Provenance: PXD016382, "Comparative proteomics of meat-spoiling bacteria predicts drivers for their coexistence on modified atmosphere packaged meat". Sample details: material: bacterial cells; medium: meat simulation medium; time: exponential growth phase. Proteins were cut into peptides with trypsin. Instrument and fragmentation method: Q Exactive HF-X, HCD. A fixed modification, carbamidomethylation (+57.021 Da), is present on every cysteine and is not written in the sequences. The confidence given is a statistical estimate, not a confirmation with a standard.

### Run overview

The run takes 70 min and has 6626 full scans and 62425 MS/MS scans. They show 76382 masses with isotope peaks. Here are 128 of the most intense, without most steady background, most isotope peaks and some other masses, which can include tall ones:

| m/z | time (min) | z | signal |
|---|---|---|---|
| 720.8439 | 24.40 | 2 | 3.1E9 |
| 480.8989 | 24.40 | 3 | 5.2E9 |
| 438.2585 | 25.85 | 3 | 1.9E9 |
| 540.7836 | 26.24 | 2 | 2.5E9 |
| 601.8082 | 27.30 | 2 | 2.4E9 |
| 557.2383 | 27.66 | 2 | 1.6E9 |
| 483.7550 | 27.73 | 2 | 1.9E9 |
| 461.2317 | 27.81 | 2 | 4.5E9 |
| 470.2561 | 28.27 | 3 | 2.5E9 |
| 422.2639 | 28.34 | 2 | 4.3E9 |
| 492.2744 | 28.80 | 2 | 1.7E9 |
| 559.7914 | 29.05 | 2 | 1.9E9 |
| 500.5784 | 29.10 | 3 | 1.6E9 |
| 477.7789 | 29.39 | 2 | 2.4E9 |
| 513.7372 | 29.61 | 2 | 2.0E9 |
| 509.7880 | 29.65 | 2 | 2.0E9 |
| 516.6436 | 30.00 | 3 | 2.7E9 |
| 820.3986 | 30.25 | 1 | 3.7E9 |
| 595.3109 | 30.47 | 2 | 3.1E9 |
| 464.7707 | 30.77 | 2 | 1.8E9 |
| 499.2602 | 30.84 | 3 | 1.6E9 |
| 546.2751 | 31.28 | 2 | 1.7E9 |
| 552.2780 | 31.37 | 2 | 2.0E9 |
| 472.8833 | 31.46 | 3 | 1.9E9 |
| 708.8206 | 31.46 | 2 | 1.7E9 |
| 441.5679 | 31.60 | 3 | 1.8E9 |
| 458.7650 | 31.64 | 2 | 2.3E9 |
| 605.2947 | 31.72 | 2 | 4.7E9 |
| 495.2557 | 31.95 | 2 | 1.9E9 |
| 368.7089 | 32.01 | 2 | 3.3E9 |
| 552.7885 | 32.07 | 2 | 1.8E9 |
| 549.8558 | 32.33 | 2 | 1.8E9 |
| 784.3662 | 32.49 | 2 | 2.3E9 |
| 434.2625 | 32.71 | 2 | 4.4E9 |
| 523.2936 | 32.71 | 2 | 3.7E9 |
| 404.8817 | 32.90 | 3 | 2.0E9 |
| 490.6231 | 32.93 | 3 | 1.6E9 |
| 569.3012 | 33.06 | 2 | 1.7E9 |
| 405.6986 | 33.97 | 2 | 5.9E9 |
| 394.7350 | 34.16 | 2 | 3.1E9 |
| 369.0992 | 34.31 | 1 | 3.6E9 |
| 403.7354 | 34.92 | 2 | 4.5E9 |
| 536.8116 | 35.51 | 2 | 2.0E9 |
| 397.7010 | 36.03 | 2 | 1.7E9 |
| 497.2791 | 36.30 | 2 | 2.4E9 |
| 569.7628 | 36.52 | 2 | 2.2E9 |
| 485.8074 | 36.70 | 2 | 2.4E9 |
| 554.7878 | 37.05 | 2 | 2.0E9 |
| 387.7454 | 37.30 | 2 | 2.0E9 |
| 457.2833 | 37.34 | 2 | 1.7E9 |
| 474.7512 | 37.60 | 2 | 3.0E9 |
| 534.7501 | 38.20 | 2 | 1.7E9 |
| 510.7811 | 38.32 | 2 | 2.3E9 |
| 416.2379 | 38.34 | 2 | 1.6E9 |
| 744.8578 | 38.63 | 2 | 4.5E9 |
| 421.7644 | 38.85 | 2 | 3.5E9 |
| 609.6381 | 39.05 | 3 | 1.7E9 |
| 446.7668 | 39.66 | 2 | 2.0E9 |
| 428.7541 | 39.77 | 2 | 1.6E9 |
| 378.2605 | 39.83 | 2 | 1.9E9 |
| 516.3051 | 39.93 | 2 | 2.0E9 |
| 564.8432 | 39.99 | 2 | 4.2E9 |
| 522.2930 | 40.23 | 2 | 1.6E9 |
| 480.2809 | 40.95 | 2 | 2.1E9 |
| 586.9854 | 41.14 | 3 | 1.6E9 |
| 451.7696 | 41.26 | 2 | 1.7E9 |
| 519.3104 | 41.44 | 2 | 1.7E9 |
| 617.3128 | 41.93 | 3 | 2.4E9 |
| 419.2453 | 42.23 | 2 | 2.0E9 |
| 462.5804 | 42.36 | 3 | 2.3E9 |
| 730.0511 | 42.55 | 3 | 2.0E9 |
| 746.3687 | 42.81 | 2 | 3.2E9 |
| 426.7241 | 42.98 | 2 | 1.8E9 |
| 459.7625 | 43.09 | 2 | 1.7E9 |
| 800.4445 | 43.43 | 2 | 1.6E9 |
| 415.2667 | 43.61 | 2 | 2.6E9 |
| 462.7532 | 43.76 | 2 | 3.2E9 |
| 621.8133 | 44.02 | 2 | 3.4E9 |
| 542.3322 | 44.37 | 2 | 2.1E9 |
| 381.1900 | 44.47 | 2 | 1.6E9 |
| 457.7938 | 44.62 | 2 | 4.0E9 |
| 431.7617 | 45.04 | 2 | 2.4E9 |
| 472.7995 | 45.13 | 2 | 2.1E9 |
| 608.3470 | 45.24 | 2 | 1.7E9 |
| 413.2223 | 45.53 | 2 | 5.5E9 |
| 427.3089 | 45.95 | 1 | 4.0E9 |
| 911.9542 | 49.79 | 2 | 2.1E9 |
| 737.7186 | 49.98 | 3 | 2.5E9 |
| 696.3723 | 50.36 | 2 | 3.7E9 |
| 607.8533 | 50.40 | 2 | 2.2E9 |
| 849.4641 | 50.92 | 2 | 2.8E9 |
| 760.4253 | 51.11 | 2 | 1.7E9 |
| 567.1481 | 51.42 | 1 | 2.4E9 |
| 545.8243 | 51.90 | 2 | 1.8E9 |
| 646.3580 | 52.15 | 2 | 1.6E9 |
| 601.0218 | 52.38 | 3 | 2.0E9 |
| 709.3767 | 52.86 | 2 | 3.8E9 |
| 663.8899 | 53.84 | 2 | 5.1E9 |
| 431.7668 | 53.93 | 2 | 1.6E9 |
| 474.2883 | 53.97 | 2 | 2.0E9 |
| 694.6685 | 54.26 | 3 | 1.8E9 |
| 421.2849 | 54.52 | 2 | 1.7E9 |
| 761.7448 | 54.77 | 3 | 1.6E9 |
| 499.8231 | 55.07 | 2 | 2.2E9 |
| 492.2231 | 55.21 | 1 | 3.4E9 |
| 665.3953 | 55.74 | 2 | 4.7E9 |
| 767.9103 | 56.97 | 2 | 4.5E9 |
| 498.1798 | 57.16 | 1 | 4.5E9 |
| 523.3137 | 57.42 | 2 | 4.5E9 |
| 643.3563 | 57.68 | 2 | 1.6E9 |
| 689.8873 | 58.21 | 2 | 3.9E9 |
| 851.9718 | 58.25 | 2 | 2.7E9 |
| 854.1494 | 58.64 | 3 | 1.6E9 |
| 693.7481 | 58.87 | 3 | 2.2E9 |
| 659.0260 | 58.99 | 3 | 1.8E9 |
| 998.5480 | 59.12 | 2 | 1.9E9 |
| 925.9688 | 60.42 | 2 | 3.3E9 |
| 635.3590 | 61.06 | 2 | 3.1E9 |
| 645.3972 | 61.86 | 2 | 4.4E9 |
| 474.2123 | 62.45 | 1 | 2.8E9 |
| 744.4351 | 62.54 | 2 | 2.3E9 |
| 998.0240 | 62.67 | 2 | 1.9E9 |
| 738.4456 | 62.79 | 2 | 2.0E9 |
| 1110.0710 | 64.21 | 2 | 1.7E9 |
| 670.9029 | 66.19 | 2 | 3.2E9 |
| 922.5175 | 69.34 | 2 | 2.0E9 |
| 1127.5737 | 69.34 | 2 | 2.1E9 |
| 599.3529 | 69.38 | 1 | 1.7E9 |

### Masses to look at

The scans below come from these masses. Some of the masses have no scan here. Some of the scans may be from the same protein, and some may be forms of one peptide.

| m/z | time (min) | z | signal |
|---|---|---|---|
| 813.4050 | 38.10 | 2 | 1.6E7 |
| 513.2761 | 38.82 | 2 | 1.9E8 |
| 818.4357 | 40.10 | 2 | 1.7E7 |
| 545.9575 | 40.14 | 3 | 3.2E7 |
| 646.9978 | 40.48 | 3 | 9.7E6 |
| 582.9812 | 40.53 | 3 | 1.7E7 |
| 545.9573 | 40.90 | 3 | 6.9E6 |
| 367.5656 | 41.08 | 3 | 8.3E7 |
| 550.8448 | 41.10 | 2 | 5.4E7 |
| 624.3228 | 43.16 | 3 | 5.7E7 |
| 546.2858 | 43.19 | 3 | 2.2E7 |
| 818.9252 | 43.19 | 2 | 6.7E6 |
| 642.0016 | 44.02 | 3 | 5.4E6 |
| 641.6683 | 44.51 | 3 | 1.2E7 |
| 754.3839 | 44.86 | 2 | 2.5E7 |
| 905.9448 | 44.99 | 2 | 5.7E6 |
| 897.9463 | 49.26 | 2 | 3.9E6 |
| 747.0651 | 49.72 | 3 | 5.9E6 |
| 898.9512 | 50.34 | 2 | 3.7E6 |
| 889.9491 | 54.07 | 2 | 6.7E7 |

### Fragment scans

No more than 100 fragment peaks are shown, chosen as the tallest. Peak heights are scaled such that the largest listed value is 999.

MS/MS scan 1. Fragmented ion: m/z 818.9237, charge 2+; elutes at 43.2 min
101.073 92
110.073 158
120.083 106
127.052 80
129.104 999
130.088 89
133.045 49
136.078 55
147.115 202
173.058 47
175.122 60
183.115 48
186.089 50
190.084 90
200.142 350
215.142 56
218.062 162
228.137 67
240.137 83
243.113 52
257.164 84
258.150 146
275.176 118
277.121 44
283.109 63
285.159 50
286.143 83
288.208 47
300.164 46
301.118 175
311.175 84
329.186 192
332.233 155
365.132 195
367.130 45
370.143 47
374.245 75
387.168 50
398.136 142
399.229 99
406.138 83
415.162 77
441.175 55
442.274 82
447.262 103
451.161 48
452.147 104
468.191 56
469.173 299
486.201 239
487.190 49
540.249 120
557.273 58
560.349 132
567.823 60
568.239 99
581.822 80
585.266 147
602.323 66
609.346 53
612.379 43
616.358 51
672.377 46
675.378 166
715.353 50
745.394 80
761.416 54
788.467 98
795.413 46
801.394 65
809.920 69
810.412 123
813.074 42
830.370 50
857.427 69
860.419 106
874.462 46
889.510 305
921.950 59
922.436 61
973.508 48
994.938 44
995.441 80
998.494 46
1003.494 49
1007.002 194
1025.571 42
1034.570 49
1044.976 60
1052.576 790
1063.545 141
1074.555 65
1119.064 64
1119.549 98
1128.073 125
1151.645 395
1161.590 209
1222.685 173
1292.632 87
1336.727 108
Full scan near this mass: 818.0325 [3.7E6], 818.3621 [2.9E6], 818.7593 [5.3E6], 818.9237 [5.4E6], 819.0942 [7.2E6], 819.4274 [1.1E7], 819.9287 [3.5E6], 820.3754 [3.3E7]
Assigned peaks: y1-H2O = 129.104; y9 = 1052.576; y10 = 1151.645; y8 = 889.510; b5-NH3 = 469.173; b5 = 486.201; y1 = 147.115; b3 = 301.118; y11 = 1222.685; y6 = 675.378; y3 = 332.233; b6 = 585.266; b4-NH3 = 398.136; y5 = 560.349; prec-NH3²⁺ = 810.412; y12 = 1336.727; y4 = 447.262; b6-NH3 = 568.239; y7 = 788.467; Q immonium = 101.073; y1-NH3 = 130.088; IDG internal = 286.143; b4 = 415.162; prec-H2O²⁺ = 809.920; b3-H2O = 283.109; a6 = 557.273; b5-H2O = 468.191; Y immonium = 136.078; y14²⁺ = 761.416; NAV internal = 285.159; a4 = 387.168; y9-H2O = 1034.570; b2 = 173.058
Candidate: N[+0.9840]GQNAVYTIDIDGKK
Conf.: 0.98

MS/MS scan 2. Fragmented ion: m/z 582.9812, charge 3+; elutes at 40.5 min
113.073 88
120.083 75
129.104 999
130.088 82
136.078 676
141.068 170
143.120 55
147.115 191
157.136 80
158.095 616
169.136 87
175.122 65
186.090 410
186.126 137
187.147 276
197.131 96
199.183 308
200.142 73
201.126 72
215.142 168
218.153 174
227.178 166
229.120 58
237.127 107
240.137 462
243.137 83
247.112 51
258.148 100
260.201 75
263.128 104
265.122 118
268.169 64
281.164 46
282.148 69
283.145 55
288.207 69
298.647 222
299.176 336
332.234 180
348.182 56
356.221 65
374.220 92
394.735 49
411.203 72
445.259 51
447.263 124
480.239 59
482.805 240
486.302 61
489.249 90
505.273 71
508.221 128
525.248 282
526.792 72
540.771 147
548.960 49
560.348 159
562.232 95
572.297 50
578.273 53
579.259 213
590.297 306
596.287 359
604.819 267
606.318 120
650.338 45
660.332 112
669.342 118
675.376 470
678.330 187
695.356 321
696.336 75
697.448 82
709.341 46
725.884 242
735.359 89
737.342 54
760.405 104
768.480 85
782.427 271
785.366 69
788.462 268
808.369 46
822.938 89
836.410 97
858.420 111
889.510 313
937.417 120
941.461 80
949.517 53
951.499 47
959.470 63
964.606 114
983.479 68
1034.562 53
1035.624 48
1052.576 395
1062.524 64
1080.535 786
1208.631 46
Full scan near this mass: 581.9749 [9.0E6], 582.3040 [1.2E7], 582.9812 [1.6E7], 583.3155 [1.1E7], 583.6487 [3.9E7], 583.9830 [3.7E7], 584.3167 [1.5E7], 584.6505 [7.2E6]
Assigned peaks: y1-H2O = 129.104; Y immonium = 136.078; y6 = 675.376; y9 = 1052.576; b6 = 596.287; b7 = 695.356; y8 = 889.510; b5 = 525.248; y7 = 788.462; b6²⁺ = 298.647; b6-NH3 = 579.259; y1 = 147.115; b7-NH3 = 678.330; y3 = 332.234; y5 = 560.348; b5-NH3 = 508.221; y4 = 447.263; b8 = 858.420; b5²⁺ = 263.128; y1-NH3 = 130.088; b9-H2O = 941.461; y9²⁺ = 526.792; b4 = 411.203; b9 = 959.470; b9²⁺ = 480.239; b7²⁺ = 348.182; b3 = 283.145; y9-H2O = 1034.562; b6-H2O = 578.273; y8²⁺ = 445.259; y7²⁺ = 394.735
Candidate: KN[-17.0265]GQNAVYTIDIDGKK
Conf.: 0.30
Next best: KNGQN[-17.0265]AVYTIDIDGKK (0.20); KNGQ[-17.0265]NAVYTIDIDGKK (0.20)
Same sequence; the site is what is uncertain.

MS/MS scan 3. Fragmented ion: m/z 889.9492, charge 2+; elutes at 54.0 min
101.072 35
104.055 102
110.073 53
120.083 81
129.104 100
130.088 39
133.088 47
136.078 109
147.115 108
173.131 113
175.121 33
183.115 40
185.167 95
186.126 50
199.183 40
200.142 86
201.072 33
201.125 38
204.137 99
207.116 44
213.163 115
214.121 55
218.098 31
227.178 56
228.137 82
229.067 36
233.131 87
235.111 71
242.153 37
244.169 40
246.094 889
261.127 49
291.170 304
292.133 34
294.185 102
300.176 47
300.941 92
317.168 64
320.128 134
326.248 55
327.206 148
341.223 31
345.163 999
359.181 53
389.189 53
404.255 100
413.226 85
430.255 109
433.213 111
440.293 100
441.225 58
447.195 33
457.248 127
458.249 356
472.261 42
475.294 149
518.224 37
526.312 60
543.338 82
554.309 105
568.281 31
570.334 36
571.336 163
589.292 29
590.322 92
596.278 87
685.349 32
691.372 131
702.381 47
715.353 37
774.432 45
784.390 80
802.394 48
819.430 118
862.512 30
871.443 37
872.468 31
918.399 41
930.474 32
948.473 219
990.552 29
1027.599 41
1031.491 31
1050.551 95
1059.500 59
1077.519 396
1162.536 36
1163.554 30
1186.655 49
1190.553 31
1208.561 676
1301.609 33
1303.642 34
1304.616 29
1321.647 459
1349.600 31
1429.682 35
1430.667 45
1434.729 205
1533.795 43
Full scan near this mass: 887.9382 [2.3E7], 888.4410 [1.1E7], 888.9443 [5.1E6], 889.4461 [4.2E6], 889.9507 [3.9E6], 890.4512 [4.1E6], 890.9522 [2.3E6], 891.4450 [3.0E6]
Assigned peaks: b3 = 345.163; b2 = 246.094; y11 = 1208.561; y12 = 1321.647; y10 = 1077.519; b4 = 458.249; y3 = 291.170; y9 = 948.473; y13 = 1434.729; b5 = 571.336; y5 = 475.294; NVL internal = 327.206; y7 = 691.372; y8 = 819.430; VL internal = 213.163; LS-CO internal = 173.131; a4 = 430.255; y1 = 147.115; b5-NH3 = 554.309; M immonium = 104.055; NVLL internal = 440.293; y1-H2O = 129.104; y4 = 404.255; y2 = 204.137; VL-CO internal = 185.167; y6 = 590.322; a5 = 543.338; a3 = 317.168; y10-H2O = 1059.500; b4-NH3 = 441.225; LL internal = 227.178; VLL internal = 326.248; NV internal = 214.121; y2-H2O = 186.126; b6 = 702.381; y14 = 1533.795; LL-CO internal = 199.183; LS-H2O internal = 183.115; y1-NH3 = 130.088; LS internal = 201.125; b2-NH3 = 229.067; Q immonium = 101.072; y12-H2O = 1303.642; b6-NH3 = 685.349; y11-H2O = 1190.553; a2 = 218.098; y12-NH3 = 1304.616
Candidate: MNVLLMEEQTDALSGK
Conf.: 0.99

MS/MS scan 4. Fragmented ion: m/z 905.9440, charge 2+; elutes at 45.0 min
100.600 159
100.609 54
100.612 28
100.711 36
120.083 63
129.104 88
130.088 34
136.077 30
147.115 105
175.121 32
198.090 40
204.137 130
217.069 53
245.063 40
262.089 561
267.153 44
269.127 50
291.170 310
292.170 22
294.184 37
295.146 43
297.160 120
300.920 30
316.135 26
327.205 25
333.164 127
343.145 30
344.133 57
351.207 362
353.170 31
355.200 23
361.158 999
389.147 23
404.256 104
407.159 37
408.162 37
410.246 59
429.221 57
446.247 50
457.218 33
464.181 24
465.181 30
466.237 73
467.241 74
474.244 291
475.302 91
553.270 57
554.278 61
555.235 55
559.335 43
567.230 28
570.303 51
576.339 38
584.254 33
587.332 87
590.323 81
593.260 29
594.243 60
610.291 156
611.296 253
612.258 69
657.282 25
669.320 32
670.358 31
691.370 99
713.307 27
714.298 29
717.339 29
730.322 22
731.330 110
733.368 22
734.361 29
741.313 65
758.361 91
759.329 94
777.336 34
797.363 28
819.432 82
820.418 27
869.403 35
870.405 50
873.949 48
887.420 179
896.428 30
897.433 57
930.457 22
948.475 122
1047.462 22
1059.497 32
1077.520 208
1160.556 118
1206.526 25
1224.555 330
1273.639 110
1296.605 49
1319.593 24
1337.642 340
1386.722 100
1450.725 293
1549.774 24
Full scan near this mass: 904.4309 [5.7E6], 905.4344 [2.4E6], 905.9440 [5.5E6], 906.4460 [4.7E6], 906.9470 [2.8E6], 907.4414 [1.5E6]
Relative to scan 3, the neutral mass is about 31.99 Da heavier. Recurring here: that scan's y2, y3, y4, y6, y7, y8, y9 and y10. Shifted by that mass: that scan's b6 to 734.361.
Assigned peaks: b3 = 361.158; b2 = 262.089; y12 = 1337.642; y11 = 1224.555; y3 = 291.170; y13 = 1450.725; b4 = 474.244; y10 = 1077.520; y2 = 204.137; a3 = 333.164; y9 = 948.475; b3-CH4SO = 297.160; y11-CH4SO = 1160.556; y12-CH4SO = 1273.639; y1 = 147.115; y4 = 404.256; y13-CH4SO = 1386.722; y7 = 691.370; y1-H2O = 129.104; b5 = 587.332; y8 = 819.432; y6 = 590.323; b4-CH4SO = 410.246; prec-NH3²⁺ = 897.433; b3-NH3 = 344.133; b5-NH3 = 570.303; a4 = 446.247; prec-CH4SO²⁺ = 873.949; a5 = 559.335; b2-NH3 = 245.063; b2-CH4SO = 198.090; y1-NH3 = 130.088; b4-NH3 = 457.218; y12²⁺ = 669.320; b3-H2O = 343.145; b6 = 734.361; b6-NH3 = 717.339; NVL internal = 327.205; y9-H2O = 930.457
Candidate: M[+15.9949]NVLLM[+15.9949]EEQTDALSGK
Conf.: 0.99

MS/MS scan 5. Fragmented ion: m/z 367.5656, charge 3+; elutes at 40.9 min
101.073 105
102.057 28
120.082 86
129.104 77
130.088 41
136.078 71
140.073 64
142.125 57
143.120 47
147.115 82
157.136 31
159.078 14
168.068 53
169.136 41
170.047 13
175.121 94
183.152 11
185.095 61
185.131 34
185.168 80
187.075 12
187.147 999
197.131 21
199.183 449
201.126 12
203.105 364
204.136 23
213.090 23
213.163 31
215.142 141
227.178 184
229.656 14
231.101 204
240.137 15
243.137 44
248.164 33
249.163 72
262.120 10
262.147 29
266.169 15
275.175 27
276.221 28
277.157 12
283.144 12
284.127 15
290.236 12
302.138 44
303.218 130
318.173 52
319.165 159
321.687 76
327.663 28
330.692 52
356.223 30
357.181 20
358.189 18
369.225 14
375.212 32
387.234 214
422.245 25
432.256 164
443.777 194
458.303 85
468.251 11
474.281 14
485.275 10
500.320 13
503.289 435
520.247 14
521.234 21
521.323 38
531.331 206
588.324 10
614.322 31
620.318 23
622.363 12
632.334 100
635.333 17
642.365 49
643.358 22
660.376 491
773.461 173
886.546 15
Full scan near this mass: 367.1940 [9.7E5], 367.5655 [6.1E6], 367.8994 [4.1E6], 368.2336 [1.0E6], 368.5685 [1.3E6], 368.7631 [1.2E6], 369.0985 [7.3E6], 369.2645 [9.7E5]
Assigned peaks: a2 = 187.147; y5 = 660.376; IL-CO internal = 199.183; y6²⁺ = 387.234; y4 = 531.331; y7²⁺ = 443.777; IL internal = 227.178; y6 = 773.461; b2 = 215.142; y2 = 303.218; y1 = 175.121; y5-H2O²⁺ = 321.687; y5²⁺ = 330.692; y5-H2O = 642.365; LE internal = 243.137; LLE internal = 356.223; E immonium = 102.057; b2-H2O = 197.131; y4²⁺ = 266.169; y7 = 886.546; y8²⁺ = 500.320
Candidate: TILLEVEKR
Conf.: 0.99

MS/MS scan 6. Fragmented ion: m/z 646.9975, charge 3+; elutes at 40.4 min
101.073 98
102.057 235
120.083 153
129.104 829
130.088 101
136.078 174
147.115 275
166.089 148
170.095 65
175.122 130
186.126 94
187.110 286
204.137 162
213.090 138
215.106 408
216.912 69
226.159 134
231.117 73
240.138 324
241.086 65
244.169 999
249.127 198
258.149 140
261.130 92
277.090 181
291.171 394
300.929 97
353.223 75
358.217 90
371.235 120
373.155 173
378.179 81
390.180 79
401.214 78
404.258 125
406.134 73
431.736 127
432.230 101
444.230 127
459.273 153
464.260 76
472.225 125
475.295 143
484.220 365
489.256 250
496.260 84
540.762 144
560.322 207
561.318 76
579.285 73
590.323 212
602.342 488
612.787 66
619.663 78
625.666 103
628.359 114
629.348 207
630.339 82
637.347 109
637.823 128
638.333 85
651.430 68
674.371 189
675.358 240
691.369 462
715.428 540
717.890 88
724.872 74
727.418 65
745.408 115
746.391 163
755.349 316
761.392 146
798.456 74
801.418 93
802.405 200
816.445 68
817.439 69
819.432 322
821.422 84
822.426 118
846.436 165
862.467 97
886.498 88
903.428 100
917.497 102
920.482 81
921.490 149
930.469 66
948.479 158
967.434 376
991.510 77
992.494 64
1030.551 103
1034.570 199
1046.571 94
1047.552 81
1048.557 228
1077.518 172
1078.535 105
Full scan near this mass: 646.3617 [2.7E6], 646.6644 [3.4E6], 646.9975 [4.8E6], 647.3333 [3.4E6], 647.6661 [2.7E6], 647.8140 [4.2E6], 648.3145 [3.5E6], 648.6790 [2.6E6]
Against scan 4, the neutral mass is about 128.10 Da heavier. Recurring here: that scan's y2, y3, y4, y6, y7, y8, y9 and y10. Shifted by that mass: that scan's b3 to 489.256 (b4 here), b4 to 602.342 (b5 here), b5 to 715.428 (b6 here), b6 to 862.467 (b7 here).
Assigned peaks: y1-H2O = 129.104; b6 = 715.428; b5 = 602.342; y7 = 691.369; y3 = 291.171; LSG-H2O internal = 240.138; y8 = 819.432; y2-NH3 = 187.110; y1 = 147.115; b4 = 489.256; E immonium = 102.057; y6 = 590.323; y8-NH3 = 802.405; y10 = 1077.518; y2 = 204.137; y9 = 948.479; y5 = 475.295; LSG internal = 258.149; b7²⁺ = 431.736; y4 = 404.258; b4-NH3 = 472.225; prec-CH4SO³⁺ = 625.666; y1-NH3 = 130.088; Q immonium = 101.073; b7 = 862.467; y2-H2O = 186.126; y8-H2O = 801.418; b6²⁺ = 358.217; b8²⁺ = 496.260; y8-H2O²⁺ = 401.214; b8 = 991.510; M[+15.9949]EE internal = 406.134; b6-CH4SO = 651.430; y11²⁺ = 612.787; y9-H2O = 930.469
Candidate: KM[+15.9949]NVLLM[+15.9949]EEQTDALSGK
Conf.: 0.99
Another precursor seems to contribute: EFNVKPYNEAANTGNLR/3 at m/z 646.33, with y1 = 175.122; y4 = 459.273; y5 = 560.322; y6 = 674.371; y7 = 745.408; y8 = 816.445; b8 = 992.494

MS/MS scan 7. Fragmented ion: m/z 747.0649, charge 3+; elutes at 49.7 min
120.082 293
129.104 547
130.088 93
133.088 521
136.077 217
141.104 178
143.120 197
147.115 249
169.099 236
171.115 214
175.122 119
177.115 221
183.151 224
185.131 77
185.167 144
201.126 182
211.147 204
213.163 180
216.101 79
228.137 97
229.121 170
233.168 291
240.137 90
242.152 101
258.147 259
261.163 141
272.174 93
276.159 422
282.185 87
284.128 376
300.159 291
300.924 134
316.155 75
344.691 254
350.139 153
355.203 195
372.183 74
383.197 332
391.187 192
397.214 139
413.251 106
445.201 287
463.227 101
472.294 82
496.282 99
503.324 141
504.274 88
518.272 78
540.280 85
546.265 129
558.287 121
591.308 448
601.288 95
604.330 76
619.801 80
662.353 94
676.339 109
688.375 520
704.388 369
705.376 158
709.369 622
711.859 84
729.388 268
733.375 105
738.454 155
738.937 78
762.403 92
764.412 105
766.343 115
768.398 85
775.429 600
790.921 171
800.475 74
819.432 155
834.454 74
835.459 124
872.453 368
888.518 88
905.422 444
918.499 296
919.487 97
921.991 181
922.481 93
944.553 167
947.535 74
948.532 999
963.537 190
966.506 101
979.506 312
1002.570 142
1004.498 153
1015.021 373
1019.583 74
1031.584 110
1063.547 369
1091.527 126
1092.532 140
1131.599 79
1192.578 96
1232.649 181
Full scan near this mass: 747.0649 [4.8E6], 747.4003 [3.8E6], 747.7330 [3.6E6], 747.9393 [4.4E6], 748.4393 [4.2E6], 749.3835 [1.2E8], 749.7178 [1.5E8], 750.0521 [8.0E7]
Assigned peaks: y19³⁺ = 709.369; y7 = 775.429; y1-H2O = 129.104; y5 = 591.308; y2 = 276.159; PAD internal = 284.128; y18²⁺ = 1015.021; y6 = 704.388; y19²⁺ = 1063.547; y15²⁺ = 872.453; PADV internal = 383.197; y17²⁺ = 979.506; SIDE internal = 445.201; y2-H2O = 258.147; y1 = 147.115; a2 = 183.151; Y immonium = 136.077; b2 = 211.147; y3 = 391.187; y11 = 1232.649; y16²⁺ = 921.991; y14²⁺ = 790.921; b4 = 397.214; PADVY internal = 546.265; b12²⁺ = 676.339; b5 = 496.282; y1-NH3 = 130.088; y13²⁺ = 762.403; y4 = 504.274; y8 = 888.518; b3 = 282.185; b14²⁺ = 768.398; y10 = 1131.599; SID internal = 316.155
Candidate: IPADVYGYKTENIAISIDEK
Conf.: 0.99
Another precursor seems to contribute: GLETSVGDEGGFAPR/2 at m/z 746.37, with b2 = 171.115; y1 = 175.122; y2 = 272.174; b3 = 300.159; y6 = 604.330; y7 = 733.375; y9 = 905.422; y10 = 1004.498; y11 = 1091.527; y12 = 1192.578

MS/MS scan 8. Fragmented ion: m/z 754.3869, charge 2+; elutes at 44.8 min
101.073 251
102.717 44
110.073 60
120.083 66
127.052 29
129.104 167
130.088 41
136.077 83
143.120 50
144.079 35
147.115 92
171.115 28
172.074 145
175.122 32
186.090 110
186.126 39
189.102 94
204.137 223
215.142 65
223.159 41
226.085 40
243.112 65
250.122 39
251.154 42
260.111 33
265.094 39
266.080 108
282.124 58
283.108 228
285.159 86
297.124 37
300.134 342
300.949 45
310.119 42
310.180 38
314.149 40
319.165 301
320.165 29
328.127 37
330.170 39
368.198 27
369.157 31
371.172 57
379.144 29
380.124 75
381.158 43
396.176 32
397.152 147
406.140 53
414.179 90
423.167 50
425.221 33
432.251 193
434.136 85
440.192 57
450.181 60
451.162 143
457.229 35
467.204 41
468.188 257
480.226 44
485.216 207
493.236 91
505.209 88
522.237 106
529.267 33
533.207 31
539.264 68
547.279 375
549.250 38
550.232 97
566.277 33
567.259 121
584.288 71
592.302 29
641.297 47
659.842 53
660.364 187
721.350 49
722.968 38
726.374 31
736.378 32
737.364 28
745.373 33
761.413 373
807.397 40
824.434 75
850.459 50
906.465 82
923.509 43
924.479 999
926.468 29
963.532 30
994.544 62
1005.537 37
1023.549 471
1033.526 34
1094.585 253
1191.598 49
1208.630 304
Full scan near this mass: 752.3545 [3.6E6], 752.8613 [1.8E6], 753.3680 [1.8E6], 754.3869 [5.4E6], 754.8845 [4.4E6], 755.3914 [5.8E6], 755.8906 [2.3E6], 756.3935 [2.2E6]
Assigned peaks: y8 = 924.479; y9 = 1023.549; y5 = 547.279; y7 = 761.413; b3 = 300.134; y11 = 1208.630; y3 = 319.165; b5-NH3 = 468.188; y10 = 1094.585; Q immonium = 101.073; b3-NH3 = 283.108; y2 = 204.137; b5 = 485.216; y4 = 432.251; y6 = 660.364; y1-H2O = 129.104; b4-NH3 = 397.152; b2 = 172.074; b6-NH3 = 567.259; GQ internal = 186.090; y1 = 147.115; YTID internal = 493.236; b4 = 414.179; NAV internal = 285.159; Y immonium = 136.077; y8-H2O = 906.465; b6 = 584.288; QN internal = 243.112; TI internal = 215.142; b3-H2O = 282.124; GQNA internal = 371.172; y12-H2O²⁺ = 659.842; AV-CO internal = 143.120; y11-NH3 = 1191.598; y1-NH3 = 130.088; b5-H2O = 467.204; QNA internal = 314.149; y2-H2O = 186.126; TID internal = 330.170; y9-H2O = 1005.537; a2 = 144.079; y5-H2O = 529.267; b6-H2O = 566.277; prec-H2O²⁺ = 745.373; AV internal = 171.115
Candidate: NGQNAVYTIDIDGK
Conf.: 0.99

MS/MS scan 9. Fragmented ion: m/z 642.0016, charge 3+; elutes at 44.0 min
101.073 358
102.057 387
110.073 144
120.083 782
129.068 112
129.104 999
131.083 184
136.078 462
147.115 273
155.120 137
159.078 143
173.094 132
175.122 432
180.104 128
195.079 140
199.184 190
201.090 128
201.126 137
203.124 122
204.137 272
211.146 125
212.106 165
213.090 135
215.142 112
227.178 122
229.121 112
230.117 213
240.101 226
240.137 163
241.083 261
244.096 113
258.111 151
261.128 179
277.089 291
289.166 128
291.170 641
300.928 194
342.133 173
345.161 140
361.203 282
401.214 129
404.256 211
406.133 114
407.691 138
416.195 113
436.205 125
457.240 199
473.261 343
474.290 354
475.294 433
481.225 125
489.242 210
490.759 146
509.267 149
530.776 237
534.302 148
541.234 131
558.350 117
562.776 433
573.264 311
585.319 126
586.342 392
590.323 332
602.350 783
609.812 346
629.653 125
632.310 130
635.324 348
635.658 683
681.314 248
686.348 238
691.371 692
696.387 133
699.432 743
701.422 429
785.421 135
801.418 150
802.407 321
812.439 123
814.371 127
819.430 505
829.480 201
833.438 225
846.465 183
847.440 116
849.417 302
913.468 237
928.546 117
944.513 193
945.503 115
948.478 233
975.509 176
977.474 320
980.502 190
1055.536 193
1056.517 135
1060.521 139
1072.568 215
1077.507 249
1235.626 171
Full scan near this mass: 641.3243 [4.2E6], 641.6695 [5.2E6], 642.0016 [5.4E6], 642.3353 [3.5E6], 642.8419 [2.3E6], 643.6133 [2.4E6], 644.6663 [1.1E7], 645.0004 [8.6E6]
Assigned peaks: y1-H2O = 129.104; b6 = 699.432; y7 = 691.371; prec-H2O³⁺ = 635.658; y3 = 291.170; y8 = 819.430; y5 = 475.294; b5 = 586.342; E immonium = 102.057; Q immonium = 101.073; b4 = 473.261; y6 = 590.323; y8-NH3 = 802.407; y1 = 147.115; y2 = 204.137; y10 = 1077.507; y9 = 948.478; y4 = 404.256; b7 = 846.465; b8 = 975.509; y8-H2O = 801.418; MNV internal = 345.161; y8-H2O²⁺ = 401.214; a5 = 558.350; M[+15.9949]EE internal = 406.133
Candidate: KMNVLLM[+15.9949]EEQTDALSGK selected as M+1
Conf.: 0.99

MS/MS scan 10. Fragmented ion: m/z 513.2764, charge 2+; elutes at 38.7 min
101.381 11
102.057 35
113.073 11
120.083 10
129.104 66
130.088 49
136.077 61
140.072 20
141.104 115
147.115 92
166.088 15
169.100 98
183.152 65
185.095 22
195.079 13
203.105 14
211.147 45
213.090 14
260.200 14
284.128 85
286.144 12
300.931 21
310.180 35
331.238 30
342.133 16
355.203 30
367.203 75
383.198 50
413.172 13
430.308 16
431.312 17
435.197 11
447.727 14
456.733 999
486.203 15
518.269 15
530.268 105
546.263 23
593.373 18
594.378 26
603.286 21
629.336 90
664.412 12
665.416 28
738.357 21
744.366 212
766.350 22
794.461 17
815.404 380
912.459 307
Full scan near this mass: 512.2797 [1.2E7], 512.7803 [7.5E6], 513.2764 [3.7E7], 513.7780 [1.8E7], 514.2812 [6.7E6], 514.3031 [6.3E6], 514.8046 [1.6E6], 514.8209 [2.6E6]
Against scan 7, the neutral mass is about 1213.63 Da lighter. Recurring here: scan 7's b2 and y1. Moved by the same mass, divided by the ion's charge: scan 7's y19²⁺ to 456.733 (y8²⁺ here).
Assigned peaks: y8²⁺ = 456.733; y7 = 815.404; y8 = 912.459; y6 = 744.366; PA-CO internal = 141.104; y4 = 530.268; PA internal = 169.100; y1 = 147.115; y5 = 629.336; PAD internal = 284.128; y3 = 367.203; y1-H2O = 129.104; a2 = 183.152; Y immonium = 136.077; PADV internal = 383.198; y1-NH3 = 130.088; b2 = 211.147; y2 = 310.180; PADVY internal = 546.263; PADVYG internal = 603.286; y8-H2O²⁺ = 447.727; ADV internal = 286.144; DVYG internal = 435.197
Candidate: IPADVYGYK
Conf.: 0.99
Another precursor seems to contribute: ETEAYVALK/2 at m/z 512.28, with y2 = 260.200; y3 = 331.238; y4 = 430.308; y5 = 593.373; y6 = 664.412

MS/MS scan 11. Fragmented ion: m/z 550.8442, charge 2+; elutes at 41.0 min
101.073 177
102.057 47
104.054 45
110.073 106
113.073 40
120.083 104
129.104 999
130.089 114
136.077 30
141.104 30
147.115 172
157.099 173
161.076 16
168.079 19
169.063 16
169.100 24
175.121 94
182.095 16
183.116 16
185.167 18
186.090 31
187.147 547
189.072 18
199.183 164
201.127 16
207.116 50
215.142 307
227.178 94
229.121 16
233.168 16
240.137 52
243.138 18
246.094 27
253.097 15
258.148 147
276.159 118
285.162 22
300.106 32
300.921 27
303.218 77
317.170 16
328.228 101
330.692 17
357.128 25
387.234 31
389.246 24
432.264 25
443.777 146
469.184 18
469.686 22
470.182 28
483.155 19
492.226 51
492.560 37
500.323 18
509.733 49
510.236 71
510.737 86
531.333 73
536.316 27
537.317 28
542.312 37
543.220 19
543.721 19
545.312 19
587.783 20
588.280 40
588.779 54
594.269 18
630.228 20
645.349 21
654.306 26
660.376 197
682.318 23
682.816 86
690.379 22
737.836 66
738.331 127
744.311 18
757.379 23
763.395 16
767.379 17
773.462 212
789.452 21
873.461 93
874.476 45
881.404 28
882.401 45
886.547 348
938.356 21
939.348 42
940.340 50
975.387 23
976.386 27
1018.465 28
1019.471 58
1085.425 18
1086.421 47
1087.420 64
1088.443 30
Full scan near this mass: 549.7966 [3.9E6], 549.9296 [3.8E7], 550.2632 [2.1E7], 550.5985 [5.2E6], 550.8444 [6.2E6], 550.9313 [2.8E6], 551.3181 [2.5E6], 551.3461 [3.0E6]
The same neutral mass as scan 5, in a different charge state and at about the same time. The peaks in common include scan 5's y4, y5, y5²⁺, y6, y6²⁺, y7, y7²⁺ and y8²⁺.
Assigned peaks: a2 = 187.147; y7 = 886.547; b2 = 215.142; y6 = 773.462; y5 = 660.376; y7²⁺ = 443.777; b3 = 328.228; y1 = 175.121; y2 = 303.218; y4 = 531.333; E immonium = 102.057; y6²⁺ = 387.234; y3 = 432.264; y8²⁺ = 500.323; y5²⁺ = 330.692
Candidate: TILLEVEKR
Conf.: 0.99

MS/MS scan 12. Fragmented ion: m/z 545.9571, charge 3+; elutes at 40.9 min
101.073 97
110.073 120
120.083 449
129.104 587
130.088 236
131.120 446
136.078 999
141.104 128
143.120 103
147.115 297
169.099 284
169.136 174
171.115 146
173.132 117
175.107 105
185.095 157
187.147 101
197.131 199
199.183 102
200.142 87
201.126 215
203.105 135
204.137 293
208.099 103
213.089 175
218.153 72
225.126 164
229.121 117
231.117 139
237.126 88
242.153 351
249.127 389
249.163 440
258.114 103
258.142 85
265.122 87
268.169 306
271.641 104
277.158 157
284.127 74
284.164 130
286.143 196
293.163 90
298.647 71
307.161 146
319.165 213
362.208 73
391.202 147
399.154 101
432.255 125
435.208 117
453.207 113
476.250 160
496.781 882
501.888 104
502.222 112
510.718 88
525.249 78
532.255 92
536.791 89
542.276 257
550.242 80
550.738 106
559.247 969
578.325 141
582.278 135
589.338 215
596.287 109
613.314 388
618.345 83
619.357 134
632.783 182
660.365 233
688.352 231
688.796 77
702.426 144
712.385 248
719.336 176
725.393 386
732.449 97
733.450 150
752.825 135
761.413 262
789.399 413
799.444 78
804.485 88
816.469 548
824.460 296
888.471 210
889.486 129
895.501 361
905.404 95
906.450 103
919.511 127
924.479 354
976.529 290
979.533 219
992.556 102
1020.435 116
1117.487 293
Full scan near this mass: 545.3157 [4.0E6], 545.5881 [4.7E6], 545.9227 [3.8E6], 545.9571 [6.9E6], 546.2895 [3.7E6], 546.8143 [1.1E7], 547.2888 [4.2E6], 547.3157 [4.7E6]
Relative to scan 8, the neutral mass is about 128.09 Da heavier. Shared peaks include that scan's y1, y2, y3, y4, y6, y7 and y8. Moved by the same mass: scan 8's b4 to 542.276 (b5 here), b5 to 613.314 (b6 here), b6 to 712.385 (b7 here).
Assigned peaks: Y immonium = 136.078; y1-H2O = 129.104; b6 = 613.314; y8 = 924.479; y1 = 147.115; y2 = 204.137; y7 = 761.413; b5 = 542.276; b7 = 712.385; y1-NH3 = 130.088; y6 = 660.365; y13-H2O²⁺ = 688.352; y3 = 319.165; IDG internal = 286.143; b6²⁺ = 307.161; y4 = 432.255; b6-NH3 = 596.287; b5²⁺ = 271.641; Q immonium = 101.073; b5-NH3 = 525.249; b6-NH3²⁺ = 298.647
Candidate: KNGQNAVYTIDIDGK
Conf.: 0.99
Another precursor seems to contribute: IYNLINSQK/2 at m/z 546.81, with b2 = 277.158; y3 = 362.208; b3 = 391.202; y4 = 476.250; y5 = 589.338; y6 = 702.426; y7 = 816.469; y8 = 979.533

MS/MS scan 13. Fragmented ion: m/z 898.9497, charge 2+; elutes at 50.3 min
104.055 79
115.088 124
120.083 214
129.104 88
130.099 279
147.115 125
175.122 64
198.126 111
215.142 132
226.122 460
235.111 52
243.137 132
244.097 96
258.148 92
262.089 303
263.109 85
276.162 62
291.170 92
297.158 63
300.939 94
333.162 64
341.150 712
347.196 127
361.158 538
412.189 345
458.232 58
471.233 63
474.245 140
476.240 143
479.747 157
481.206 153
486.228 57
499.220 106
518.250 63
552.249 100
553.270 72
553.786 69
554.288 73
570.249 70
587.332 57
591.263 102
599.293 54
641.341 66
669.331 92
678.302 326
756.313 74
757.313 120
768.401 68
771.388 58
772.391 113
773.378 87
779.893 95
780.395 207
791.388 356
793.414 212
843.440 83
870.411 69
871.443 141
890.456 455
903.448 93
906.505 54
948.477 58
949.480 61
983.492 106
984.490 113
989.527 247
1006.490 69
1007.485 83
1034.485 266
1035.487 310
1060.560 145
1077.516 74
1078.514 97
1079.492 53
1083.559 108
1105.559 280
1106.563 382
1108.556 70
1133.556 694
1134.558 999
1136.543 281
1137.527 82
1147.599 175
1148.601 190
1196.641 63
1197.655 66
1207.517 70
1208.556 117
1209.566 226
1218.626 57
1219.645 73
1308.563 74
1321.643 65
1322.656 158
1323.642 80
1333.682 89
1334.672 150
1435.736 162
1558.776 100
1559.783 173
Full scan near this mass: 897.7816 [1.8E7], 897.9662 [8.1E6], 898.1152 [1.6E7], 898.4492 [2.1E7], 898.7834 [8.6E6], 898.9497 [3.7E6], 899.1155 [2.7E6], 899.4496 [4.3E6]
Assigned peaks: b3 = 361.158; b2 = 262.089; y11 iso1 = 1209.566; y12 iso1 = 1322.656; b4 = 474.245; y1 = 147.115; y11 = 1208.556; y10 iso1 = 1078.514; y3 = 291.170; y1-H2O = 129.104; M immonium = 104.055; y10 = 1077.516; y12 = 1321.643; a3 = 333.162; b3-CH4SO = 297.158; y9 iso1 = 949.480; y9 = 948.477; b5 = 587.332
Candidate: M[+15.9949]NVLLMEEQTDALSGK selected as M+2
Conf.: 0.85

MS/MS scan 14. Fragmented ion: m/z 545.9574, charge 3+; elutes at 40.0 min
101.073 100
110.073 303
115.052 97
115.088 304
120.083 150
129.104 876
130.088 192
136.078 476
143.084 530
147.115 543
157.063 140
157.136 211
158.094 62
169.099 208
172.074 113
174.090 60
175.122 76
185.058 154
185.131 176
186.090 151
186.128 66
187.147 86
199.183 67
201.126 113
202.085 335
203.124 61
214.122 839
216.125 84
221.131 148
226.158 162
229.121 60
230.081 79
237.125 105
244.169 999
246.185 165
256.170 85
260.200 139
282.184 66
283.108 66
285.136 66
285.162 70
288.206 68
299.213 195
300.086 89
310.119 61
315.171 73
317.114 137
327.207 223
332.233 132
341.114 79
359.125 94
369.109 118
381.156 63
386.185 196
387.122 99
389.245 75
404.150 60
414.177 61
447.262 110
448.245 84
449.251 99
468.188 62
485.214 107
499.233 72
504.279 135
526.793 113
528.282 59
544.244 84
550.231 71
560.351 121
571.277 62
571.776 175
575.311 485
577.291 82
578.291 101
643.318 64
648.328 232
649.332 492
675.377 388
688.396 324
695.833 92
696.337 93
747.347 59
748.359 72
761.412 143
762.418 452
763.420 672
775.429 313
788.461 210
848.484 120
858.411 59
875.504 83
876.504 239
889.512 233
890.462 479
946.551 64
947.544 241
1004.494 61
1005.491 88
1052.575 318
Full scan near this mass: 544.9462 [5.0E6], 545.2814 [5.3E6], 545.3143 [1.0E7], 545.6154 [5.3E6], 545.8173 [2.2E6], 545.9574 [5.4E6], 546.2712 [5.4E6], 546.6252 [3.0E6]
Against scan 1, this peptide measures about 0.98 Da lighter. The peaks in common include scan 1's y3, y4, y5, y6, y7, y8, y9 and y14²⁺. Shifted by that mass: that scan's b2 to 172.074, b4 to 414.177, b5 to 485.214.
Assigned peaks: y1-H2O = 129.104; y1 = 147.115; Y immonium = 136.078; y6 = 675.377; y9 = 1052.575; y8 = 889.512; y7 = 788.461; a4 = 386.185; y1-NH3 = 130.088; y14²⁺ = 761.412; y3 = 332.233; y5 = 560.351; y9²⁺ = 526.793; b2 = 172.074; y4 = 447.262; b5 = 485.214; Q immonium = 101.073; b3-NH3 = 283.108; b5-NH3 = 468.188; b4 = 414.177; b7 = 747.347
Candidate: NGQNAVYTIDIDGKK
Conf.: 0.99
Another precursor seems to contribute: SNDSLADELK/2 at m/z 546.27, with b2 = 202.085; y2 = 260.200; b3 = 317.114; y3 = 389.245; y5 = 575.311; y6 = 688.396; y7 = 775.429; y8 = 890.462

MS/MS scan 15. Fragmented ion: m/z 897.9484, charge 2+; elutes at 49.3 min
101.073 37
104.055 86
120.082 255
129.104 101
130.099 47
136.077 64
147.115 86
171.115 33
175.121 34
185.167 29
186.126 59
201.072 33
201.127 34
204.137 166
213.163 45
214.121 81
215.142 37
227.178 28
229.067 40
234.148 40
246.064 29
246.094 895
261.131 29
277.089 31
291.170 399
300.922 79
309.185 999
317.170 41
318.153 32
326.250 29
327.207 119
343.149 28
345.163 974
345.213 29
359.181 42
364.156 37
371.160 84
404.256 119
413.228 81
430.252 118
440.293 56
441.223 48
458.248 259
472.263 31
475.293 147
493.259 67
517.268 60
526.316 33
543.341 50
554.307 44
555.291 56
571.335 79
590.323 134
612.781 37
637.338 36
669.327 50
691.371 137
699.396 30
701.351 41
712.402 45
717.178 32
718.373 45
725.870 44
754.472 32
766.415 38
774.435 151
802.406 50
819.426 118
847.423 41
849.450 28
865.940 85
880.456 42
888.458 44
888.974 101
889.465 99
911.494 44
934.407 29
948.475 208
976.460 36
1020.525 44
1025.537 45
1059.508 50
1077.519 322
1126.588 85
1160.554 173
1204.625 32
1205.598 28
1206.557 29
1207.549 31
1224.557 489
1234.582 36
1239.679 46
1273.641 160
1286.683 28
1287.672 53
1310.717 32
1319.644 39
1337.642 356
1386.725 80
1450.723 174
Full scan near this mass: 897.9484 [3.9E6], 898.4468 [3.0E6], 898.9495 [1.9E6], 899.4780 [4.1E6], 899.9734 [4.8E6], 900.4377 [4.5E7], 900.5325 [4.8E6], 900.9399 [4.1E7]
Compared with scan 4, the neutral mass is about 15.99 Da lighter. Shared peaks include that scan's y7, y8, y9, y10, y11, y12, y12²⁺ and y13. Moved by the same mass: scan 4's b2 to 246.094, b3 to 345.163, b4 to 458.248, b5 to 571.335, b6 to 718.373.
Assigned peaks: b3 = 345.163; b2 = 246.094; y11 = 1224.557; y3 = 291.170; y12 = 1337.642; y10 = 1077.519; b4 = 458.248; y9 = 948.475; y13 = 1450.723; y11-CH4SO = 1160.554; y2 = 204.137; y12-CH4SO = 1273.641; y5 = 475.293; y7 = 691.371; y6 = 590.323; NVL internal = 327.207; y4 = 404.256; a4 = 430.252; y8 = 819.426; y1-H2O = 129.104; M immonium = 104.055; y1 = 147.115; NV internal = 214.121; y13-CH4SO = 1386.725; b5 = 571.335; y2-H2O = 186.126; NVLL internal = 440.293; a5 = 543.341; y12²⁺ = 669.327; y8-NH3 = 802.406; y10-H2O = 1059.508; b4-NH3 = 441.223; b6 = 718.373; VL internal = 213.163; y13²⁺ = 725.870; b5-NH3 = 554.307; b6-NH3 = 701.351; a3 = 317.170; b7 = 847.423; b2-NH3 = 229.067; Q immonium = 101.073; y11²⁺ = 612.781; b8 = 976.460; LS internal = 201.127; M[+15.9949]E internal = 277.089; VLL internal = 326.250; LM[+15.9949] internal = 261.131; VL-CO internal = 185.167; LL internal = 227.178
Candidate: MNVLLM[+15.9949]EEQTDALSGK
Conf.: 0.99

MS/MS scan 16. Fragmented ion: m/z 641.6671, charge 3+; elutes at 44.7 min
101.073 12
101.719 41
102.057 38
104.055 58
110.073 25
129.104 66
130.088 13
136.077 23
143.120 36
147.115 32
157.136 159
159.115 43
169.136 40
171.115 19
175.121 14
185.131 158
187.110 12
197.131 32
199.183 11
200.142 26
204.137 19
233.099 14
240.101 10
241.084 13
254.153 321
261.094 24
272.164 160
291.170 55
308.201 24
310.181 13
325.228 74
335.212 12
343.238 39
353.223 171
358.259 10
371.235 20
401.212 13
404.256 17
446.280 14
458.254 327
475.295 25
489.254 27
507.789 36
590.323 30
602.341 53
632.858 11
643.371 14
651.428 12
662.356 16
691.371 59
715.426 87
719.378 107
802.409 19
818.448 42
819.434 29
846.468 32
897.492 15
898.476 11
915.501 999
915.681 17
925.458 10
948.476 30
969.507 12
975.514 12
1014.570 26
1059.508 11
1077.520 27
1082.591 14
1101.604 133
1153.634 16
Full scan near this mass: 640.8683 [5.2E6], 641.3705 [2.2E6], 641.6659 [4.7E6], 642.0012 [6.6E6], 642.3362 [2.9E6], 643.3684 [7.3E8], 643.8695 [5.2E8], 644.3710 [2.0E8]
Relative to scan 6, this peptide measures about 15.99 Da lighter. Recurring here: that scan's y3, y4, y5, y6, y7, y8, y9 and y10. Moved by the same mass: scan 6's b7 to 846.468, b8 to 975.514.
Assigned peaks: ALS-H2O internal = 254.153; ALS internal = 272.164; b6 = 715.426; y1-H2O = 129.104; y7 = 691.371; M immonium = 104.055; y3 = 291.170; b5 = 602.341; E immonium = 102.057; b7 = 846.468; y1 = 147.115; y6 = 590.323; y9 = 948.476; y8 = 819.434; b4 = 489.254; y10 = 1077.520; y5 = 475.295; y8-NH3 = 802.409; y2 = 204.137; y4 = 404.256; y8-H2O²⁺ = 401.212; y1-NH3 = 130.088; y2-NH3 = 187.110; b6-CH4SO = 651.428; Q immonium = 101.073; b8 = 975.514; y10-H2O = 1059.508
Candidate: KM[+15.9949]NVLLMEEQTDALSGK
Conf.: 0.99

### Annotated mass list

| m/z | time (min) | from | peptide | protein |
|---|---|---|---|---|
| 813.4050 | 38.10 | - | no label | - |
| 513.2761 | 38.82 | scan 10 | IPADVYGYK | rplY |
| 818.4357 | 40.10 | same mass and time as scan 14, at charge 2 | NGQNAVYTIDIDGKK | rplY |
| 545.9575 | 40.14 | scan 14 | NGQNAVYTIDIDGKK | rplY |
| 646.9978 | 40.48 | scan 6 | KM[+15.9949]NVLLM[+15.9949]EEQTDALSGK | rplY |
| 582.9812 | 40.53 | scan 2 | KN[-17.0265]GQNAVYTIDIDGKK (only a guess) | rplY, if the peptide is right |
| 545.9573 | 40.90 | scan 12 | KNGQNAVYTIDIDGK | rplY |
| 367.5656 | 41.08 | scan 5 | TILLEVEKR | rplY |
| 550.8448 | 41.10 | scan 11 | TILLEVEKR | rplY |
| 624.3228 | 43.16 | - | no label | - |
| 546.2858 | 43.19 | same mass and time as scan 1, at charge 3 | N[+0.9840]GQNAVYTIDIDGKK | rplY |
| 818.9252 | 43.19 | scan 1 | N[+0.9840]GQNAVYTIDIDGKK | rplY |
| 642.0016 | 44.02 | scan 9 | KMNVLLM[+15.9949]EEQTDALSGK selected as M+1 | rplY |
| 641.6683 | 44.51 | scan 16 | KM[+15.9949]NVLLMEEQTDALSGK | rplY |
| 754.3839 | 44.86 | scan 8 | NGQNAVYTIDIDGK | rplY |
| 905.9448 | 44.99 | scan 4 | M[+15.9949]NVLLM[+15.9949]EEQTDALSGK | rplY |
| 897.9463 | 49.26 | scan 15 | MNVLLM[+15.9949]EEQTDALSGK | rplY |
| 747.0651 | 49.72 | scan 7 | IPADVYGYKTENIAISIDEK | rplY |
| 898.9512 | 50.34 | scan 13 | M[+15.9949]NVLLMEEQTDALSGK selected as M+2 | rplY |
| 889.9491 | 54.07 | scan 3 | MNVLLMEEQTDALSGK | rplY |

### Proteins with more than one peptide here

- Scans 1, 3, 4, 5, 6, 7, 8, 9, 10, 11, 12, 13, 14, 15 and 16: 8 peptides of Large ribosomal subunit protein bL25 (rplY, A0AAW9JXA6). These scans cover residues 2-10, 27-46 and 54-85 of its 196 residues. Scan 2 may belong here too.